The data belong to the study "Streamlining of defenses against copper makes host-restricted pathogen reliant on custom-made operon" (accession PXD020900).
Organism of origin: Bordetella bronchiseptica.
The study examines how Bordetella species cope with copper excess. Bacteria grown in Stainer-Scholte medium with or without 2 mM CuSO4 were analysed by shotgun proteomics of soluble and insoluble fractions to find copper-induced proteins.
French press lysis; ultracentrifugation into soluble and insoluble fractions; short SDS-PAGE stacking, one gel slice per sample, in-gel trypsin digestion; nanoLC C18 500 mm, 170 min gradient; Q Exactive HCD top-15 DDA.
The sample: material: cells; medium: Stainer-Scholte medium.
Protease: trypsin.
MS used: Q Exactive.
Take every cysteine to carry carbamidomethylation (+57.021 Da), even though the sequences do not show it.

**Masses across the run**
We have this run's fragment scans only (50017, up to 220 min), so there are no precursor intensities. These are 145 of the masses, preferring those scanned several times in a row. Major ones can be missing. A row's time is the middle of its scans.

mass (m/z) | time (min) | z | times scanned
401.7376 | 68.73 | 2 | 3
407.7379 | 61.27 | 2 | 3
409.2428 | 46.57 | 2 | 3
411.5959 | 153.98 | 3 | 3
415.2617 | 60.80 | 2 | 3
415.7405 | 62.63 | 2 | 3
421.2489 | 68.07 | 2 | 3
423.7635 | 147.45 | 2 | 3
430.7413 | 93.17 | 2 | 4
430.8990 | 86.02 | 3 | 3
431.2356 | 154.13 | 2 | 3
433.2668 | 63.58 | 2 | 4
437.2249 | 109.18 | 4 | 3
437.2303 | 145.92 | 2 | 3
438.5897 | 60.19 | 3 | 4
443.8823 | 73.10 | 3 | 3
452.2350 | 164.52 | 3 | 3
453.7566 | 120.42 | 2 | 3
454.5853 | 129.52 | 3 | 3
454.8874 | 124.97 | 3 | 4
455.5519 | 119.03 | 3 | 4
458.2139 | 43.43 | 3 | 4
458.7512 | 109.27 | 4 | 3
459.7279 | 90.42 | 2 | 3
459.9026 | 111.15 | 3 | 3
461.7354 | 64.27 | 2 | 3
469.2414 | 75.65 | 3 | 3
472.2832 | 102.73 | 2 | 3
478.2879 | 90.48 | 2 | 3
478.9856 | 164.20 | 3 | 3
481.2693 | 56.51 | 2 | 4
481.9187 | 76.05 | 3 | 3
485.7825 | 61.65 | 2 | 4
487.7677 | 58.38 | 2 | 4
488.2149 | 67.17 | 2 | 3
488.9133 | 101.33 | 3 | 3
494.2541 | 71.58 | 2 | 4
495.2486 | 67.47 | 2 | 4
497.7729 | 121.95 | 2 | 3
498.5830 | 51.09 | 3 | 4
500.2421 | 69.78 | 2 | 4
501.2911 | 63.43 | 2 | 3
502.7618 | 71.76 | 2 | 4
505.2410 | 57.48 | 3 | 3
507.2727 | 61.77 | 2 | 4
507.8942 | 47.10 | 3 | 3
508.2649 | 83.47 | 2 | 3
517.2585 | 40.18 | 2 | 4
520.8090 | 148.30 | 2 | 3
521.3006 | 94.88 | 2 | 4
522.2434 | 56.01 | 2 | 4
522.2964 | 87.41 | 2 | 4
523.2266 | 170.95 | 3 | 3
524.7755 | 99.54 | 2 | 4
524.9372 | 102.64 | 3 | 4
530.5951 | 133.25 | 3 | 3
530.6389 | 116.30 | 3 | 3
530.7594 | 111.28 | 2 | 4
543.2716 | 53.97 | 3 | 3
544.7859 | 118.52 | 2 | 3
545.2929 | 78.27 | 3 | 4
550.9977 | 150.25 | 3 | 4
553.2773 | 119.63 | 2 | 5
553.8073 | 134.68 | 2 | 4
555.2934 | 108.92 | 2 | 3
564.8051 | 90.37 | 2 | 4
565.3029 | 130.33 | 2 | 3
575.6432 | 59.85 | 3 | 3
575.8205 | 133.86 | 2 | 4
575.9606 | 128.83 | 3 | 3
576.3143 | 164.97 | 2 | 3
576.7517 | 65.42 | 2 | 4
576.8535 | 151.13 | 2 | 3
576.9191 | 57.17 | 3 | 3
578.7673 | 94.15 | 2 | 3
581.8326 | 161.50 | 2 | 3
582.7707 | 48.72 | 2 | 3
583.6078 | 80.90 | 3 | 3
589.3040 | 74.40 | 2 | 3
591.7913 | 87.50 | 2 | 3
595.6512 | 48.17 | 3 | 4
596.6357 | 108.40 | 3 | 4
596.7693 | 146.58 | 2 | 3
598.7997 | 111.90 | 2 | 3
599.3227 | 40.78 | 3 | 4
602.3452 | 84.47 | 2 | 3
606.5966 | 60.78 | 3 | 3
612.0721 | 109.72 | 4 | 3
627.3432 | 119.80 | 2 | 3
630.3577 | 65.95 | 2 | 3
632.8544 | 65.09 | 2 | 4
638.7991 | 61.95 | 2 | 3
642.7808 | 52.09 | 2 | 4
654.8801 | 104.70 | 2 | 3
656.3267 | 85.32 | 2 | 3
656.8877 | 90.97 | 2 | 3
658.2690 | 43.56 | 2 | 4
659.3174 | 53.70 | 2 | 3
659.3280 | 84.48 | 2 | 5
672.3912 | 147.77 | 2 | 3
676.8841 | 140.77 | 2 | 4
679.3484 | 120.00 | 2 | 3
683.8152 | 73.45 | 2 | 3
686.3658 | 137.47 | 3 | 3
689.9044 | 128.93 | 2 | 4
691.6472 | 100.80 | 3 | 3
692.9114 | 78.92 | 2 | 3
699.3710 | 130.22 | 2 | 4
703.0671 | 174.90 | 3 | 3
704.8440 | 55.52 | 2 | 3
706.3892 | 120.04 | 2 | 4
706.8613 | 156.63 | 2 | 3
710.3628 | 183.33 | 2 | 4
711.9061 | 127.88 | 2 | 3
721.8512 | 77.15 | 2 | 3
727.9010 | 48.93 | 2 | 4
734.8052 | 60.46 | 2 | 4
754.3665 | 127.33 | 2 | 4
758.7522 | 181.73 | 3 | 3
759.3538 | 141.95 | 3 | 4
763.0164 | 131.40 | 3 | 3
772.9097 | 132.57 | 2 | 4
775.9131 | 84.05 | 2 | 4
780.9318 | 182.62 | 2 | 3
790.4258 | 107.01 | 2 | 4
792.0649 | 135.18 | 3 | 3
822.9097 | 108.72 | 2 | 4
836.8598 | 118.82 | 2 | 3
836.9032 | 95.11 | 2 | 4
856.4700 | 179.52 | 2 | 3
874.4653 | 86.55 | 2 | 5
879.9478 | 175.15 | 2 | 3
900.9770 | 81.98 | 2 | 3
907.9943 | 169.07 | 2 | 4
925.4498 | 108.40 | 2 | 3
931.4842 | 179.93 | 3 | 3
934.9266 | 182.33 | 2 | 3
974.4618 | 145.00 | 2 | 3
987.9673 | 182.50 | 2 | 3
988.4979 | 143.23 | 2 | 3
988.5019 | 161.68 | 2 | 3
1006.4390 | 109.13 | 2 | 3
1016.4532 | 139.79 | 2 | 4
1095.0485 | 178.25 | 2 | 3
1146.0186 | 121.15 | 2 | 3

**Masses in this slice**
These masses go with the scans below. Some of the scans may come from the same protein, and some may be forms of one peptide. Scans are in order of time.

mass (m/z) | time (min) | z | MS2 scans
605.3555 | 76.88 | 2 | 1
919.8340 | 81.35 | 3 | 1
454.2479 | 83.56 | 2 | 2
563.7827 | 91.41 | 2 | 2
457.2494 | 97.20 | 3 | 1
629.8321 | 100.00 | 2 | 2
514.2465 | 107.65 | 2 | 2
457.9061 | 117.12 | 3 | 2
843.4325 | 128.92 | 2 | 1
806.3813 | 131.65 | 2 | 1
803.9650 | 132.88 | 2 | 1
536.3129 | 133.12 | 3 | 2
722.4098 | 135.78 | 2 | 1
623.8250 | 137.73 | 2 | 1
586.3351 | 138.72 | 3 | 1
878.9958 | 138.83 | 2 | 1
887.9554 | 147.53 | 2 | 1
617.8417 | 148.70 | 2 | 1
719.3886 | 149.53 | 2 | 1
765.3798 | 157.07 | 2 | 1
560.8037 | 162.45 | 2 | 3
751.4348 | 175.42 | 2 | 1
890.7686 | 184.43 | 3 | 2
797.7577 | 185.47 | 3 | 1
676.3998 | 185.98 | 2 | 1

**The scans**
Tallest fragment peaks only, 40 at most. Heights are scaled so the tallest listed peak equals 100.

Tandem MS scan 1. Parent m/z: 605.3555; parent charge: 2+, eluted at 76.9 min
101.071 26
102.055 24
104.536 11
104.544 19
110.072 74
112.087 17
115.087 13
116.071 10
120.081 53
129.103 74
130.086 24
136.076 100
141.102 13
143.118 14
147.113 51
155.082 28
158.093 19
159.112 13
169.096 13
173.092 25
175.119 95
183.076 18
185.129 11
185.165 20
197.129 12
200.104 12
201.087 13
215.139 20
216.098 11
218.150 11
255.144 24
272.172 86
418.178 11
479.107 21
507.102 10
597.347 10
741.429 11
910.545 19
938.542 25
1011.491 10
Suggested sequence: RQALGAVIEPR
Assignment confidence: moderate, 80%
Peak labels: 175.12 y(1), 272.17 y(2), 101.07 Imm-Q, 938.54 b(9), 255.14 y(2)-NH3, 102.06 Imm-E, 910.55 a(9), 158.09 y(1)-NH3, 112.09 Imm-R-NH3, 741.43 y(7), 597.35 b(6)

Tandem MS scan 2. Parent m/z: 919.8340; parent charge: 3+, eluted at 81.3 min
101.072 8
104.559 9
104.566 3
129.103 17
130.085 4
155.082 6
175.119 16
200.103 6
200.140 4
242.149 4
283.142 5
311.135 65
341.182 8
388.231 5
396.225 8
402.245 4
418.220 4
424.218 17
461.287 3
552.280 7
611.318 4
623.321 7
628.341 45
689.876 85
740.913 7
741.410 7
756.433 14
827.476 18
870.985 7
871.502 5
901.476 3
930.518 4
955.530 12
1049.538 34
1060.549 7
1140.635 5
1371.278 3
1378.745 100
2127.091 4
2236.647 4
Suggested sequence: none found

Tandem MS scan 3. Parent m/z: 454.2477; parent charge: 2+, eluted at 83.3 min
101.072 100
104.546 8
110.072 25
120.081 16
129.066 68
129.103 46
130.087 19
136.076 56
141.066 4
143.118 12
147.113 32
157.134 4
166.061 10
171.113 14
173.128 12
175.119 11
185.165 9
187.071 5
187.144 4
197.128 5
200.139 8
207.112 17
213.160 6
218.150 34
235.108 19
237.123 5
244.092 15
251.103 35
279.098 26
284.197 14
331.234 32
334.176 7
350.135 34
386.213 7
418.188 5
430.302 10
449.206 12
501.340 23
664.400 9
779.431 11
Suggested sequence: GADYAVLAK
Assignment confidence: very strong, 99%
Peak labels: 101.07 a(2), 129.07 b(2), 136.08 Imm-Y, 129.10 y(1)-H2O, 251.10 int(DY-CO), 350.14 int(ADY), 218.15 y(2), 147.11 y(1), 331.23 y(3), 279.10 int(DY), 501.34 y(5), 130.09 y(1)-NH3, 235.11 int(YA), 207.11 int(YA-CO), 244.09 b(3), 171.11 int(AV), 284.20 int(AVL), 449.21 int(DYAV), 143.12 int(AV-CO), 779.43 y(7), 430.30 y(4), 185.17 int(VL-CO), 664.40 y(6), 200.14 y(2)-H2O, 334.18 int(YAV), 213.16 int(VL), 187.07 int(AD)

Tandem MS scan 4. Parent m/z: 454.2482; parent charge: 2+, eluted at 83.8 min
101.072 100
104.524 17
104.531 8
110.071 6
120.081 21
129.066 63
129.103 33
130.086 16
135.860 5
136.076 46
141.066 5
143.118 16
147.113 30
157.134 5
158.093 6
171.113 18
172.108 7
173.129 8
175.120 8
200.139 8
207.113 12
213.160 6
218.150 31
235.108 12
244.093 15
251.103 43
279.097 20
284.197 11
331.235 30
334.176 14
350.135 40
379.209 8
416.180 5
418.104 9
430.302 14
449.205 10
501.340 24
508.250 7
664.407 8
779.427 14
The same precursor as scan 3. Shared peaks include scan 3's b(3), y(1), y(2), y(3), y(4), y(5), y(6) and y(7).
Suggested sequence: GADYAVLAK
Assignment confidence: very strong, 99%
Peak labels: 101.07 a(2), 129.07 b(2), 136.08 Imm-Y, 251.10 int(DY-CO), 350.14 int(ADY), 129.10 y(1)-H2O, 218.15 y(2), 331.24 y(3), 147.11 y(1), 501.34 y(5), 279.10 int(DY), 171.11 int(AV), 130.09 y(1)-NH3, 143.12 int(AV-CO), 244.09 b(3), 779.43 y(7), 430.30 y(4), 334.18 int(YAV), 207.11 int(YA-CO), 235.11 int(YA), 284.20 int(AVL), 449.21 int(DYAV), 664.41 y(6), 200.14 y(2)-H2O, 213.16 int(VL)

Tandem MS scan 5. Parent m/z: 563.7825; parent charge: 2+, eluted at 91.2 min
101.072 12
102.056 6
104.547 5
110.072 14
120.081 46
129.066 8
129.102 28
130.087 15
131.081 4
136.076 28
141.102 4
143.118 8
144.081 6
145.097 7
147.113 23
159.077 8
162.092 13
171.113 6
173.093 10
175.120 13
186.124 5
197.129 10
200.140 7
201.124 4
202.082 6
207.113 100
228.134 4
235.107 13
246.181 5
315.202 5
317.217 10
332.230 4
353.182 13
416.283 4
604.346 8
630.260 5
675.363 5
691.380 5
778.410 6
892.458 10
Suggested sequence: SFNSSGMVAVK
Assignment confidence: very strong, 99%
Peak labels: 207.11 a(2), 120.08 Imm-F, 129.10 y(1)-H2O, 147.11 y(1), 130.09 y(1)-NH3, 235.11 b(2), 317.22 y(3), 892.46 y(9), 143.12 int(VA-CO), 604.35 y(6), 202.08 int(NS), 778.41 y(8), 171.11 int(VA), 691.38 y(7), 246.18 y(2), 416.28 y(4)

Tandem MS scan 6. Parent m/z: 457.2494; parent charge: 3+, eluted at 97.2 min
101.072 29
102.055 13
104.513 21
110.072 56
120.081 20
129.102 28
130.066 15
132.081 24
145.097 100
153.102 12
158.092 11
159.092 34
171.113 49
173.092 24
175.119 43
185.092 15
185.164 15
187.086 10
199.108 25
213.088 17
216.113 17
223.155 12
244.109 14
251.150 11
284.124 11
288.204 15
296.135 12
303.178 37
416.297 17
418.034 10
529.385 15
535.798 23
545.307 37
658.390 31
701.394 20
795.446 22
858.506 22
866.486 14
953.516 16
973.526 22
Suggested sequence: TPTPDAEEIKLR
Assignment confidence: very strong, 99%
Peak labels: 171.11 a(2), 175.12 y(1), 199.11 b(2), 535.80 y(9)²⁺, 858.51 y(7), 973.53 y(8), 416.30 y(3), 529.39 y(4), 288.20 y(2), 102.06 Imm-E, 284.12 int(PDA), 158.09 y(1)-NH3
Probably co-isolated: TAGWSAHIIEQR (3+, m/z 456.91): 173.09 b(2), 303.18 y(2), 545.31 y(4), 658.39 y(5), 795.45 y(6), 866.49 y(7), 953.52 y(8)

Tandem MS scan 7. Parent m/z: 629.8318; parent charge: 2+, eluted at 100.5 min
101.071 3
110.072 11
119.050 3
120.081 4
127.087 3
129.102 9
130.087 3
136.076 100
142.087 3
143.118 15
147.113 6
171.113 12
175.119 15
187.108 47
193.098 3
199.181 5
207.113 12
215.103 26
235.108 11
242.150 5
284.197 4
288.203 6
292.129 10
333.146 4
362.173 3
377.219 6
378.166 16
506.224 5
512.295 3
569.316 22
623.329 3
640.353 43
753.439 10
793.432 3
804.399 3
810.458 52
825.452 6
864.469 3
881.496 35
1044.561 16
Suggested sequence: DVYAGIAGSHIR
Assignment confidence: very strong, 99%
Peak labels: 136.08 Imm-Y, 810.46 y(8), 187.11 a(2), 640.35 y(6), 881.50 y(9), 215.10 b(2), 569.32 y(5), 378.17 b(3), 1044.56 y(10), 143.12 int(GI-CO), 175.12 y(1), 171.11 int(GI), 207.11 int(YA-CO), 235.11 int(YA), 110.07 Imm-H, 753.44 y(7), 292.13 int(YAG), 288.20 y(2), 377.22 y(7)²⁺, 506.22 b(5), 242.15 int(AGI), 623.33 y(6)-NH3, 793.43 y(8)-NH3, 512.30 y(4), 864.47 y(9)-NH3

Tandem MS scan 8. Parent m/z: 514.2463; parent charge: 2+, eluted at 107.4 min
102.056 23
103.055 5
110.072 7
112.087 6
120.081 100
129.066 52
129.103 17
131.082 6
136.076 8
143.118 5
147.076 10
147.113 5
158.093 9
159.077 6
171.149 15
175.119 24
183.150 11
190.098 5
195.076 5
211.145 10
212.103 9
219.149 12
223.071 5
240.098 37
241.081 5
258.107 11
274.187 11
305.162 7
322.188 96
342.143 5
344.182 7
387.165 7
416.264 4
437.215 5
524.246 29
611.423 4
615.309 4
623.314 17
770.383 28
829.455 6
Suggested sequence: EQFVSDFR
Assignment confidence: very strong, 99%
Peak labels: 120.08 Imm-F, 322.19 y(2), 240.10 b(2)-H2O, 524.25 y(4), 770.38 y(6), 175.12 y(1), 102.06 a(1), 623.31 y(5), 258.11 b(2), 158.09 y(1)-NH3, 305.16 y(2)-NH3, 387.17 b(3)-H2O, 112.09 Imm-R-NH3, 241.08 b(2)-NH3, 437.22 y(3)

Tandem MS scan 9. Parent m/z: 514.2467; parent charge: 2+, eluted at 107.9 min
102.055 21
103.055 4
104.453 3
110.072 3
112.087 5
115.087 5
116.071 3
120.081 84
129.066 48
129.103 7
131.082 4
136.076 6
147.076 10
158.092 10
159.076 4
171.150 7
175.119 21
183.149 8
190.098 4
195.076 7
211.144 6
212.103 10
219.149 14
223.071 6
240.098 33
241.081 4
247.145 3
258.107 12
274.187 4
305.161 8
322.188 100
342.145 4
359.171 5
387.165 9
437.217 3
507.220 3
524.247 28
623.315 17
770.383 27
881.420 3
The same precursor as scan 8. The peaks in common include scan 8's b(2), y(1), y(2), y(3), y(4), y(5) and y(6).
Suggested sequence: EQFVSDFR
Assignment confidence: very strong, 99%
Peak labels: 322.19 y(2), 120.08 Imm-F, 240.10 b(2)-H2O, 524.25 y(4), 770.38 y(6), 175.12 y(1), 102.06 a(1), 623.32 y(5), 219.15 int(FV-CO), 258.11 b(2), 158.09 y(1)-NH3, 387.17 b(3)-H2O, 305.16 y(2)-NH3, 112.09 Imm-R-NH3, 241.08 b(2)-NH3, 437.22 y(3), 247.15 int(FV), 507.22 y(4)-NH3, 881.42 y(7)-NH3

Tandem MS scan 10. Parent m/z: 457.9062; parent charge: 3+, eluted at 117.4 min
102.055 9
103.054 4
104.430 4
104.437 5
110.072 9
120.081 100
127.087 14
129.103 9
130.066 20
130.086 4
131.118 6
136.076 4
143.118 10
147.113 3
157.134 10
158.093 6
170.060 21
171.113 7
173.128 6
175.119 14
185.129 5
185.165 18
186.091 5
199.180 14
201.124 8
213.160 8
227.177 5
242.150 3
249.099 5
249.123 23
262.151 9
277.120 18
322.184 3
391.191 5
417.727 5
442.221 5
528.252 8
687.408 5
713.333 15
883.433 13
Suggested sequence: FEVLGLGQHESR
Assignment confidence: very strong, 99%
Peak labels: 120.08 Imm-F, 249.12 a(2), 185.17 int(VL-CO), 277.12 b(2), 713.33 y(6), 175.12 y(1), 883.43 y(8), 143.12 int(LG-CO), 102.06 Imm-E, 262.15 y(2), 110.07 Imm-H, 528.25 y(4), 213.16 int(VL), 171.11 int(LG), 158.09 y(1)-NH3, 442.22 y(8)²⁺, 391.19 y(3)

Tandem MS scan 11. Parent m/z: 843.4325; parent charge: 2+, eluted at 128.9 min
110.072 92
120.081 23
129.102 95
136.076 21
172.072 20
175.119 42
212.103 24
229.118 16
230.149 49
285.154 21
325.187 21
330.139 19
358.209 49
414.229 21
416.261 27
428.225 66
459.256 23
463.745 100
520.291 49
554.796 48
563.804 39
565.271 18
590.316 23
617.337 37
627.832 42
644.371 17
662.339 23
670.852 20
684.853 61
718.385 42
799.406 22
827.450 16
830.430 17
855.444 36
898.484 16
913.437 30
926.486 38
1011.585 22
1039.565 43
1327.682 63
Suggested sequence: RAFIETHALSAGNIDA
Assignment confidence: very strong, 99%
Peak labels: 463.75 b(8)²⁺, 110.07 Imm-H, 684.85 b(13)²⁺, 520.29 b(9)²⁺, 554.80 b(10)-H2O²⁺, 1039.57 b(9), 718.39 b(6), 627.83 b(12)²⁺, 563.80 b(10)²⁺, 926.49 b(8), 617.34 b(5), 855.44 b(7), 590.32 b(11)-H2O²⁺, 120.08 Imm-F, 285.15 int(GNI), 172.07 int(GN), 330.14 int(SAGN), 898.48 a(8), 827.45 a(7), 229.12 int(ID)
Probably co-isolated: TKQPDLTAADLDAAVR (2+, m/z 842.94): 175.12 y(1), 230.15 b(2), 358.21 b(3), 416.26 y(4), 644.37 y(6), 830.43 y(8), 1327.68 y(13)

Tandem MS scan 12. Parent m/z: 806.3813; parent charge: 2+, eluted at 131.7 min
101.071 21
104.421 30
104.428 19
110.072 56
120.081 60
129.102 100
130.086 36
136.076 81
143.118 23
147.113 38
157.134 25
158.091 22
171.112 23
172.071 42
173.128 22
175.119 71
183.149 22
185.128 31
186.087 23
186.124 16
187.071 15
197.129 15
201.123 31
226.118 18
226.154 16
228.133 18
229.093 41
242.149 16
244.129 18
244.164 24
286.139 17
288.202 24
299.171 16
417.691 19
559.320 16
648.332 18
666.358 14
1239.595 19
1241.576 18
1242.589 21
Suggested sequence: unassigned

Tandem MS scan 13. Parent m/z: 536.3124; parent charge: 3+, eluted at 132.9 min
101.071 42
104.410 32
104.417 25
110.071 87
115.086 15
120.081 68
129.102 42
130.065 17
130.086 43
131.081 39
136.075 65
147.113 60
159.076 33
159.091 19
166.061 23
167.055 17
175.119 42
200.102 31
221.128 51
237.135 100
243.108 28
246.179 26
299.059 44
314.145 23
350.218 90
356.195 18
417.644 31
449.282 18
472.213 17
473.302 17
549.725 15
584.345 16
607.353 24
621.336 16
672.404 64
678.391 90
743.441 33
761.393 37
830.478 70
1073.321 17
Suggested sequence: VHIVTGAVSAAQNIVK
Assignment confidence: very strong, 99%
Peak labels: 237.14 b(2), 350.22 b(3), 678.39 b(7), 110.07 Imm-H, 830.48 y(8), 672.40 y(6), 147.11 y(1), 130.09 y(1)-NH3, 129.10 y(1)-H2O, 101.07 Imm-Q, 131.08 int(TG-CO), 159.08 int(TG), 743.44 y(7), 200.10 int(AQ), 243.11 int(QN), 246.18 y(2), 607.35 b(6), 314.15 int(AQN), 449.28 b(4), 356.20 int(QNI), 473.30 y(4), 584.35 y(5)-NH3

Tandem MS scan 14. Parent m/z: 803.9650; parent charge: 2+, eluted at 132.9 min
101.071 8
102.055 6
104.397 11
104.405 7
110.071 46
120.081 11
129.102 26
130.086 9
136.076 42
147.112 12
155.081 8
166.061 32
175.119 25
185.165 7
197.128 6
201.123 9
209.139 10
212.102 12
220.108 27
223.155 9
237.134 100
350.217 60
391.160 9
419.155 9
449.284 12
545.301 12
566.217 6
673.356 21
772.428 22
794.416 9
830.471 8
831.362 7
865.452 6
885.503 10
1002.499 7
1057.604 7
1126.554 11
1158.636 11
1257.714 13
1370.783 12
The same neutral mass as scan 13, in a different charge state and at about the same time. The peaks in common include that scan's b(2), b(3), b(4), y(1) and y(8).
Suggested sequence: VHIVTGAVSAAQNIVK
Assignment confidence: strong, 90%
Peak labels: 237.13 b(2), 350.22 b(3), 110.07 Imm-H, 129.10 y(1)-H2O, 1257.71 y(13), 147.11 y(1), 1370.78 y(14), 449.28 b(4), 1158.64 y(12), 209.14 a(2), 130.09 y(1)-NH3, 201.12 int(VT), 101.07 Imm-Q, 830.47 y(8), 1057.60 y(11)

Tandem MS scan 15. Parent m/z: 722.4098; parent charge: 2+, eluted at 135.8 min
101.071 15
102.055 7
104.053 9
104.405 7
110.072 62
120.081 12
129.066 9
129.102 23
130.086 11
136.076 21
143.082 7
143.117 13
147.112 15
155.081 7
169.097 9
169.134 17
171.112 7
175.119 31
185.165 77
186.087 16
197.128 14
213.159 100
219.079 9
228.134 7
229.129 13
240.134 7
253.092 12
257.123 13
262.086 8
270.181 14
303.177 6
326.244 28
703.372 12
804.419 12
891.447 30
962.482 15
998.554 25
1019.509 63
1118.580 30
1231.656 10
Suggested sequence: LVIVGASTGGTEAIR
Assignment confidence: very strong, 99%
Peak labels: 213.16 b(2), 185.17 a(2), 1019.51 y(11), 175.12 y(1), 1118.58 y(12), 891.45 y(9), 326.24 b(3), 962.48 y(10), 101.07 int(GA-CO), 270.18 int(IVG), 703.37 y(7), 804.42 y(8), 1231.66 y(13), 129.07 int(GA), 102.06 Imm-E, 228.13 int(VGA)

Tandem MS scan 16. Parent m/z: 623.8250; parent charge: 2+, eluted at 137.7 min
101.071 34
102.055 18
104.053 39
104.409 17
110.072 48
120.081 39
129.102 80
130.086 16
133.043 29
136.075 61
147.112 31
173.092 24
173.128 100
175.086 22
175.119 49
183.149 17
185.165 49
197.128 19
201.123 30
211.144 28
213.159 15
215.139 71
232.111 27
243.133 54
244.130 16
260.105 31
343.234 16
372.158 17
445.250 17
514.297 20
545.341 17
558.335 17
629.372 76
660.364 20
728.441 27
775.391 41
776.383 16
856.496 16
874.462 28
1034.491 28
Suggested sequence: VLCVDDSALVR
Assignment confidence: very strong, 99%
Peak labels: 175.12 y(1), 185.17 a(2), 775.39 y(7), 133.04 Imm-C(cam), 1034.49 y(9), 874.46 y(8), 660.36 y(6), 545.34 y(5), 213.16 b(2)

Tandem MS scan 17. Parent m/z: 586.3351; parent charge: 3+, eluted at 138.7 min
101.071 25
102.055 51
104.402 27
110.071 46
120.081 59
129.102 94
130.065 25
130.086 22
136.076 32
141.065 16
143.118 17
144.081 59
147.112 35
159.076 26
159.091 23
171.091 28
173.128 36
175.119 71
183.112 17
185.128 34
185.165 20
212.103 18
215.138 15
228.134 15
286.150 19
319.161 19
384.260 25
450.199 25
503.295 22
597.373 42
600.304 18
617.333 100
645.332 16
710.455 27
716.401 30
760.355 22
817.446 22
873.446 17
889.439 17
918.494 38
Suggested sequence: KGVVVNIETTVNSIQR
Assignment confidence: very strong, 99%
Peak labels: 617.33 y(5), 175.12 y(1), 102.06 Imm-E, 597.37 b(6), 918.49 y(8), 716.40 y(6), 710.46 b(7), 384.26 b(4), 101.07 Imm-Q, 503.30 y(4), 817.45 y(7), 286.15 y(2)-NH3, 600.30 y(5)-NH3

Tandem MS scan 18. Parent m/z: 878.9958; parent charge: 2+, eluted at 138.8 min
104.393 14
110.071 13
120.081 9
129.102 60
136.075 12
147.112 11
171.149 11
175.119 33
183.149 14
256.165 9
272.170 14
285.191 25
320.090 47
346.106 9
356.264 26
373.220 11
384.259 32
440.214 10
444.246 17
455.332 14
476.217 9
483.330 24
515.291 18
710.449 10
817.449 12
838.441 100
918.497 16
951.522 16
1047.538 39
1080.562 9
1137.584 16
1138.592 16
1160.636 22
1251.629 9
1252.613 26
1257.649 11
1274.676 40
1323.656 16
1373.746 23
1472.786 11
The same neutral mass as scan 17, at another charge and at about the same time. Shared peaks include that scan's b(4), b(7), y(1), y(7) and y(8).
Suggested sequence: KGVVVNIETTVNSIQR
Assignment confidence: very strong, 99%
Peak labels: 1274.68 y(11), 1047.54 y(9), 175.12 y(1), 384.26 b(4), 356.26 a(4), 285.19 b(3), 483.33 b(5), 1373.75 y(12), 1160.64 y(10), 918.50 y(8), 455.33 a(5), 817.45 y(7), 1472.79 y(13), 1257.65 y(11)-NH3, 710.45 b(7), 256.17 int(GVV)

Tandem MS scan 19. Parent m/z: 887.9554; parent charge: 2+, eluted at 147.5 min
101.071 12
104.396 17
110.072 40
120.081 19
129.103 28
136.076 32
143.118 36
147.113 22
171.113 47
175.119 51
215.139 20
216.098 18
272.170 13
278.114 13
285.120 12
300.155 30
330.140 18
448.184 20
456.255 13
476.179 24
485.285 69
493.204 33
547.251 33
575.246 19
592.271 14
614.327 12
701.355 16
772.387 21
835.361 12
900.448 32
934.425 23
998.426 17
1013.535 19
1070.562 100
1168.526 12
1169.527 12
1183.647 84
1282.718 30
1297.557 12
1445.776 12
Suggested sequence: SGANYVIGLQASEPVNR
Assignment confidence: very strong, 99%
Peak labels: 1070.56 y(10), 1183.65 y(11), 485.29 y(4), 175.12 y(1), 171.11 int(IG), 143.12 int(IG-CO), 493.20 b(5), 136.08 Imm-Y, 900.45 y(8), 1282.72 y(12), 476.18 b(5)-NH3, 772.39 y(7), 575.25 b(6)-NH3, 1013.54 y(9), 216.10 b(3), 330.14 b(4), 701.36 y(6), 592.27 b(6), 278.11 int(NY), 101.07 Imm-Q, 1445.78 y(13), 614.33 y(5)

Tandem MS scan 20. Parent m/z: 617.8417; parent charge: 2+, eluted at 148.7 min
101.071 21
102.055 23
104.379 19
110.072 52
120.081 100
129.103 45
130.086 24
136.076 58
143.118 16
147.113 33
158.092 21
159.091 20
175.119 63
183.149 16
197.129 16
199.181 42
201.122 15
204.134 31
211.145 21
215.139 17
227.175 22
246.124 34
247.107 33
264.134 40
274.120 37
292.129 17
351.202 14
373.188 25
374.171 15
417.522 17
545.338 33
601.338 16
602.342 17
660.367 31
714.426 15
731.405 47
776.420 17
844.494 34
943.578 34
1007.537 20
Suggested sequence: QYVLADAVISR
Assignment confidence: very strong, 99%
Peak labels: 175.12 y(1), 136.08 Imm-Y, 731.41 y(7), 264.13 a(2), 274.12 b(2)-H2O, 844.49 y(8), 545.34 y(5), 660.37 y(6), 373.19 b(3)-H2O, 158.09 y(1)-NH3, 101.07 a(1), 292.13 b(2), 374.17 b(3)-NH3

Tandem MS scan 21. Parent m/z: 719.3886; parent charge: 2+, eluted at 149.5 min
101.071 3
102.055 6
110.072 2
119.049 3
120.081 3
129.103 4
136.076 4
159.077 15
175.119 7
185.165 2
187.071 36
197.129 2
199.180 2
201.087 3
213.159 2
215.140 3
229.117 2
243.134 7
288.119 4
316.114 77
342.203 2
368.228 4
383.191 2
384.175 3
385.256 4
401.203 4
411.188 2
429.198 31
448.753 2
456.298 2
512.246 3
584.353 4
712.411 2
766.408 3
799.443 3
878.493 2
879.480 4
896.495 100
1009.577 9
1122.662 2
Suggested sequence: DAELIPSQGAAPIR
Assignment confidence: very strong, 99%
Peak labels: 896.50 y(9), 316.11 b(3), 187.07 b(2), 429.20 b(4), 159.08 a(2), 1009.58 y(10), 175.12 y(1), 243.13 int(EL), 102.06 Imm-E, 385.26 y(3), 401.20 a(4), 288.12 a(3), 584.35 y(6), 368.23 y(3)-NH3, 799.44 y(8), 201.09 int(AE), 101.07 Imm-Q, 215.14 int(EL-CO), 512.25 int(PSQGAA), 878.49 y(9)-H2O, 456.30 y(4), 1122.66 y(11), 411.19 b(4)-H2O, 712.41 y(7), 448.75 y(9)²⁺

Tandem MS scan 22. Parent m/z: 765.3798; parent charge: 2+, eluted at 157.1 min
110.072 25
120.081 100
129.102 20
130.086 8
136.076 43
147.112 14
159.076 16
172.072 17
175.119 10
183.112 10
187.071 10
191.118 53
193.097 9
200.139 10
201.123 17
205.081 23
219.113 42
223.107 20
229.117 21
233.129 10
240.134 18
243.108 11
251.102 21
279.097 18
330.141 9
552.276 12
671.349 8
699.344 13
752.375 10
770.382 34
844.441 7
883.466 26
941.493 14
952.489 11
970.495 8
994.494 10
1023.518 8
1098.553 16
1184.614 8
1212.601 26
Relative to scan 11, the neutral mass is about 156.11 Da lighter. Moved by the same mass: that scan's b(7) to 699.34 (b(6) here), b(8) to 770.38 (b(7) here), b(9) to 883.47 (b(8) here).
Suggested sequence: AFIETHALSAGNIDA
Assignment confidence: very strong, 99%
Peak labels: 120.08 Imm-F, 191.12 a(2), 219.11 b(2), 770.38 b(7), 1212.60 b(12), 883.47 b(8), 110.07 Imm-H, 205.08 y(2), 229.12 int(ID), 201.12 int(LS), 172.07 int(GN), 1098.55 b(11), 159.08 int(SA), 699.34 b(6), 243.11 int(AGN), 952.49 b(9)-H2O, 187.07 y(2)-H2O, 752.38 b(7)-H2O, 183.11 int(LS-H2O), 330.14 int(SAGN), 970.50 b(9), 671.35 a(6), 1023.52 b(10)-H2O

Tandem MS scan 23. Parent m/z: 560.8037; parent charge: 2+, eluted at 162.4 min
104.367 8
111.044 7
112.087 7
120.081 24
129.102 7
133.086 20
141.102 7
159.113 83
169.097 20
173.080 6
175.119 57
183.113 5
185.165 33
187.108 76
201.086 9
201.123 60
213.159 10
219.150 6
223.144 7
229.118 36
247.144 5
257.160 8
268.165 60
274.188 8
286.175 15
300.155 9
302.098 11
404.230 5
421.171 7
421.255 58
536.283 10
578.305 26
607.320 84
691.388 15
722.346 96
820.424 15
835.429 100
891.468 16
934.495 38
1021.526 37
Suggested sequence: VSVLDADFVR
Assignment confidence: very strong, 99%
Peak labels: 835.43 y(7), 722.35 y(6), 607.32 y(5), 159.11 a(2), 187.11 b(2), 201.12 int(LD-CO), 268.17 b(3)-H2O, 421.26 y(3), 175.12 y(1), 934.50 y(8), 1021.53 y(9), 229.12 int(LD), 185.17 int(VL-CO), 120.08 Imm-F, 169.10 b(2)-H2O, 286.18 b(3), 302.10 int(DAD), 213.16 int(VL), 536.28 y(4), 300.16 int(LDA), 257.16 y(2)-NH3, 274.19 y(2), 112.09 Imm-R-NH3, 219.15 int(FV-CO), 404.23 y(3)-NH3, 247.14 int(FV)

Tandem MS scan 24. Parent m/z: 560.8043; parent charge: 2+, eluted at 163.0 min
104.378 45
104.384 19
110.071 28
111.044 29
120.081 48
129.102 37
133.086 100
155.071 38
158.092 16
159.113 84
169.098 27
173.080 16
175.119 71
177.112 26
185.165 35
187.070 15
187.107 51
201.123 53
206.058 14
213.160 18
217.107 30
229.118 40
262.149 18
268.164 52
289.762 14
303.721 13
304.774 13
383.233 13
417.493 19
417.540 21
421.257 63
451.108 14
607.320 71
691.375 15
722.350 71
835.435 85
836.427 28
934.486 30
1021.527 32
Same precursor as scan 23. The peaks in common include scan 23's b(2), y(1), y(3), y(5), y(6), y(7), y(8) and y(9).
Suggested sequence: VSVLDADFVR
Assignment confidence: very strong, 99%
Peak labels: 835.44 y(7), 159.11 a(2), 607.32 y(5), 175.12 y(1), 722.35 y(6), 421.26 y(3), 201.12 int(LD-CO), 268.16 b(3)-H2O, 187.11 b(2), 120.08 Imm-F, 229.12 int(LD), 185.17 int(VL-CO), 1021.53 y(9), 934.49 y(8), 169.10 b(2)-H2O, 213.16 int(VL), 158.09 y(1)-NH3, 187.07 int(DA)

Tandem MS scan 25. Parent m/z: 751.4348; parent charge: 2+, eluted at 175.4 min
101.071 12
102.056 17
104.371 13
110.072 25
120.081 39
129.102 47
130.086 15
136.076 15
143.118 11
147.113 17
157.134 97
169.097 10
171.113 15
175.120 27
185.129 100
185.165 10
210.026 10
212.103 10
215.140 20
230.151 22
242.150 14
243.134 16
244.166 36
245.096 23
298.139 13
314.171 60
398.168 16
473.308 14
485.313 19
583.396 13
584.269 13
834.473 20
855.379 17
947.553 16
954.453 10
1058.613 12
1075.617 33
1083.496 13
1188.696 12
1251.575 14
Suggested sequence: ALELGAIDFVTKPK
Assignment confidence: very strong, 99%
Peak labels: 185.13 b(2), 157.13 a(2), 314.17 b(3), 129.10 y(1)-H2O, 120.08 Imm-F, 244.17 y(2), 1075.62 y(10), 230.15 int(TK), 215.14 int(LE-CO), 834.47 y(7), 147.11 y(1), 102.06 Imm-E, 243.13 int(LE), 947.55 y(8), 130.09 y(1)-NH3, 171.11 int(LG), 242.15 int(LGA), 473.31 y(4), 1188.70 y(11), 143.12 int(LG-CO)

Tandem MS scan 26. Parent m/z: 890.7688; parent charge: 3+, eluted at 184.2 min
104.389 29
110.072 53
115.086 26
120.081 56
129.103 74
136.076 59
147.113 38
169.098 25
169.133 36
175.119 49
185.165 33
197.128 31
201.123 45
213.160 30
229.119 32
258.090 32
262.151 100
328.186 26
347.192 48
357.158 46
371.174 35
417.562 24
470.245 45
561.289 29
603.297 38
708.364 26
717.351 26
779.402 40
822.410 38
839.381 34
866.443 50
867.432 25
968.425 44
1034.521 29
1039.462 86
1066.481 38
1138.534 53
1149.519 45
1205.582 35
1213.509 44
Suggested sequence: LSDALHAASPANGVEVVAEYDDVAEK
Assignment confidence: very strong, 99%
Peak labels: 1039.46 y(9), 129.10 y(1)-H2O, 136.08 Imm-Y, 1138.53 y(10), 110.07 Imm-H, 866.44 b(9), 347.19 y(3), 201.12 b(2), 968.43 y(8), 779.40 b(8), 147.11 y(1), 603.30 b(13)²⁺, 1205.58 b(13), 839.38 y(7), 229.12 int(VE), 1034.52 b(11), 561.29 y(5), 328.19 int(VEV), 708.36 b(7), 717.35 b(15)²⁺, 169.10 int(PA)
Probably co-isolated: VPCLVM[Oxidation]EDGGALFDSR (2+, m/z 891.41): 175.12 y(1), 197.13 b(2), 262.15 y(2), 357.16 b(3), 470.25 b(4), 822.41 y(8), 1066.48 y(10), 1213.51 y(11)

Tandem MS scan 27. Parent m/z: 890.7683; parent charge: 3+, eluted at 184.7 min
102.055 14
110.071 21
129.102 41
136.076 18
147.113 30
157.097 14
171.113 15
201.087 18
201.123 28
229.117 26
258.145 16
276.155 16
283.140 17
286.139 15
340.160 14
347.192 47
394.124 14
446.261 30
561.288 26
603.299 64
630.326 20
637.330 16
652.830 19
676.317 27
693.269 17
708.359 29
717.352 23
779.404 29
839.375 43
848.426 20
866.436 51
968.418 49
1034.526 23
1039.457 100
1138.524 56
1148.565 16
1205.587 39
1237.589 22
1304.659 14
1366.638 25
Same precursor as scan 26. Shared peaks include that scan's b(15)²⁺, y(1), y(3), y(5), y(7), y(8), y(9) and y(10).
Suggested sequence: LSDALHAASPANGVEVVAEYDDVAEK
Assignment confidence: very strong, 99%
Peak labels: 1039.46 y(9), 603.30 b(13)²⁺, 1138.52 y(10), 866.44 b(9), 968.42 y(8), 347.19 y(3), 839.38 y(7), 129.10 y(1)-H2O, 1205.59 b(13), 147.11 y(1), 446.26 y(4), 779.40 b(8), 708.36 b(7), 201.12 b(2), 676.32 y(6), 561.29 y(5), 229.12 int(VE), 1366.64 y(12), 717.35 b(15)²⁺, 1034.53 b(11), 1237.59 y(11), 110.07 Imm-H, 848.43 b(9)-H2O, 652.83 b(14)²⁺, 201.09 int(AE), 136.08 Imm-Y, 283.14 int(PAN), 637.33 b(6), 276.16 y(2), 1148.57 b(12), 258.15 y(2)-H2O, 171.11 int(VA), 286.14 int(GVE), 157.10 int(GV), 340.16 int(PANG), 102.06 Imm-E, 1304.66 b(14), 394.12 int(YDD)

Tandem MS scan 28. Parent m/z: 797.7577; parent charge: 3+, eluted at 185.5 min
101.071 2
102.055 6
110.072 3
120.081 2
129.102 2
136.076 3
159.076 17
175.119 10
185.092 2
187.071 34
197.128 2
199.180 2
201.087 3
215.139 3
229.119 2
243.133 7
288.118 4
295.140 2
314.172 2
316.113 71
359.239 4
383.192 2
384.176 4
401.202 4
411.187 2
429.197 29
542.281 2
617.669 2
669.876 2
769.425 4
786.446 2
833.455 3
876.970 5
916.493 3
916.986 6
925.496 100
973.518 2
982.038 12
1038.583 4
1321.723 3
Compared with scan 21, this peptide measures about 953.49 Da heavier. Recurring here: that scan's b(2), b(3), b(4) and y(1). Shifted by that mass, divided by the ion's charge: that scan's y(9)²⁺ to 925.50 (y(18)²⁺ here).
Suggested sequence: DAELIPSQGAAPIRGEALNELAR
Assignment confidence: very strong, 99%
Peak labels: 925.50 y(18)²⁺, 316.11 b(3), 187.07 b(2), 429.20 b(4), 159.08 a(2), 982.04 y(19)²⁺, 175.12 y(1), 243.13 int(EL), 102.06 Imm-E, 916.99 y(18)-NH3²⁺, 876.97 y(17)²⁺, 769.43 y(15)²⁺, 401.20 a(4), 359.24 y(3), 288.12 a(3), 1038.58 y(20)²⁺, 1321.72 y(12)-NH3, 201.09 int(AE), 215.14 int(EL-CO), 916.49 y(18)-H2O²⁺, 833.46 y(16)²⁺, 542.28 b(5), 101.07 Imm-Q, 314.17 int(AEL), 786.45 y(7), 669.88 y(12)²⁺, 411.19 b(4)-H2O, 973.52 y(19)-NH3²⁺, 185.09 int(PS)

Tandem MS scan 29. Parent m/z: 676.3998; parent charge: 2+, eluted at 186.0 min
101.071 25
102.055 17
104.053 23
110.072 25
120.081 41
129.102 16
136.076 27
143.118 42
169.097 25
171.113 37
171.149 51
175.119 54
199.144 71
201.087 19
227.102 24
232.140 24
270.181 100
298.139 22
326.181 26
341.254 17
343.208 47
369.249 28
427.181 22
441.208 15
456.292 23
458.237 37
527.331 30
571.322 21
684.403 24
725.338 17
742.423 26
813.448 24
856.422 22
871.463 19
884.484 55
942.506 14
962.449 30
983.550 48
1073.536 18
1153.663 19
Suggested sequence: VVAVVAEILPEGR
Assignment confidence: very strong, 99%
Peak labels: 270.18 b(3), 199.14 b(2), 884.48 y(8), 175.12 y(1), 171.15 a(2), 983.55 y(9), 143.12 int(VA-CO), 171.11 int(VA), 458.24 y(4), 369.25 b(4), 232.14 y(2), 684.40 y(6), 227.10 int(PE), 813.45 y(7), 571.32 y(5), 201.09 int(AE), 1153.66 y(11), 341.25 a(4), 102.06 Imm-E, 441.21 y(4)-NH3

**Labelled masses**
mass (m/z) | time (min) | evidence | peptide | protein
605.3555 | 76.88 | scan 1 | RQALGAVIEPR (uncertain) | ftsA, if the peptide is right
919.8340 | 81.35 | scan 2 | no label | -
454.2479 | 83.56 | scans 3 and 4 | GADYAVLAK | gyrB
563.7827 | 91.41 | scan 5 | SFNSSGMVAVK | ftsA
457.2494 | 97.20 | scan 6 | TPTPDAEEIKLR | ftsA
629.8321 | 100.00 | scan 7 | DVYAGIAGSHIR | ftsA
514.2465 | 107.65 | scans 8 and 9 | EQFVSDFR | gyrB
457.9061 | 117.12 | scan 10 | FEVLGLGQHESR | ftsA
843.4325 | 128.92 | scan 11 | RAFIETHALSAGNIDA | gyrB
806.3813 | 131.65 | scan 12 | no label | -
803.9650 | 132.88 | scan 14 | VHIVTGAVSAAQNIVK | ftsA
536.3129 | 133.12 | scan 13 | VHIVTGAVSAAQNIVK | ftsA
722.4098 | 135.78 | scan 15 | LVIVGASTGGTEAIR | cheB
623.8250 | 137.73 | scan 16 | VLCVDDSALVR | cheB
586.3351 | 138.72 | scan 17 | KGVVVNIETTVNSIQR | ftsA
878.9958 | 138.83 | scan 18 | KGVVVNIETTVNSIQR | ftsA
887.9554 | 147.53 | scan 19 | SGANYVIGLQASEPVNR | cheB
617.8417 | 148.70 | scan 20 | QYVLADAVISR | gyrB
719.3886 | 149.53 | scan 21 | DAELIPSQGAAPIR | gyrB
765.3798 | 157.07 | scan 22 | AFIETHALSAGNIDA | gyrB
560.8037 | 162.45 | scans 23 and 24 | VSVLDADFVR | gyrB
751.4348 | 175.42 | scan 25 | ALELGAIDFVTKPK | cheB
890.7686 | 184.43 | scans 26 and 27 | LSDALHAASPANGVEVVAEYDDVAEK | gyrB
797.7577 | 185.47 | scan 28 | DAELIPSQGAAPIRGEALNELAR | gyrB
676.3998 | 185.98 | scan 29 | VVAVVAEILPEGR | ftsA

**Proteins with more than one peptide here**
- Scans 3, 4, 8, 9, 11, 20, 21, 22, 23, 24, 26, 27 and 28: 9 peptides of DNA gyrase subunit B (gyrB, A0ABR4RHH0). These scans cover residues 576-609, 643-668, 683-701, 726-733 and 802-817 of its 817 residues.
- Scans 5, 6, 7, 10, 13, 14, 17, 18 and 29: 7 peptides of Cell division protein FtsA (ftsA, A0ABR4RBD5). These scans cover residues 19-43, 47-62, 77-99, 157-172 and 248-259 of its 408 residues. Scan 1 may belong here too.
- Scans 15, 16, 19 and 25: 4 peptides of Protein-glutamate methylesterase/protein-glutamine glutaminase (cheB, Q7WJE7). These scans cover residues 6-16, 96-109, 159-173 and 241-257 of its 350 residues.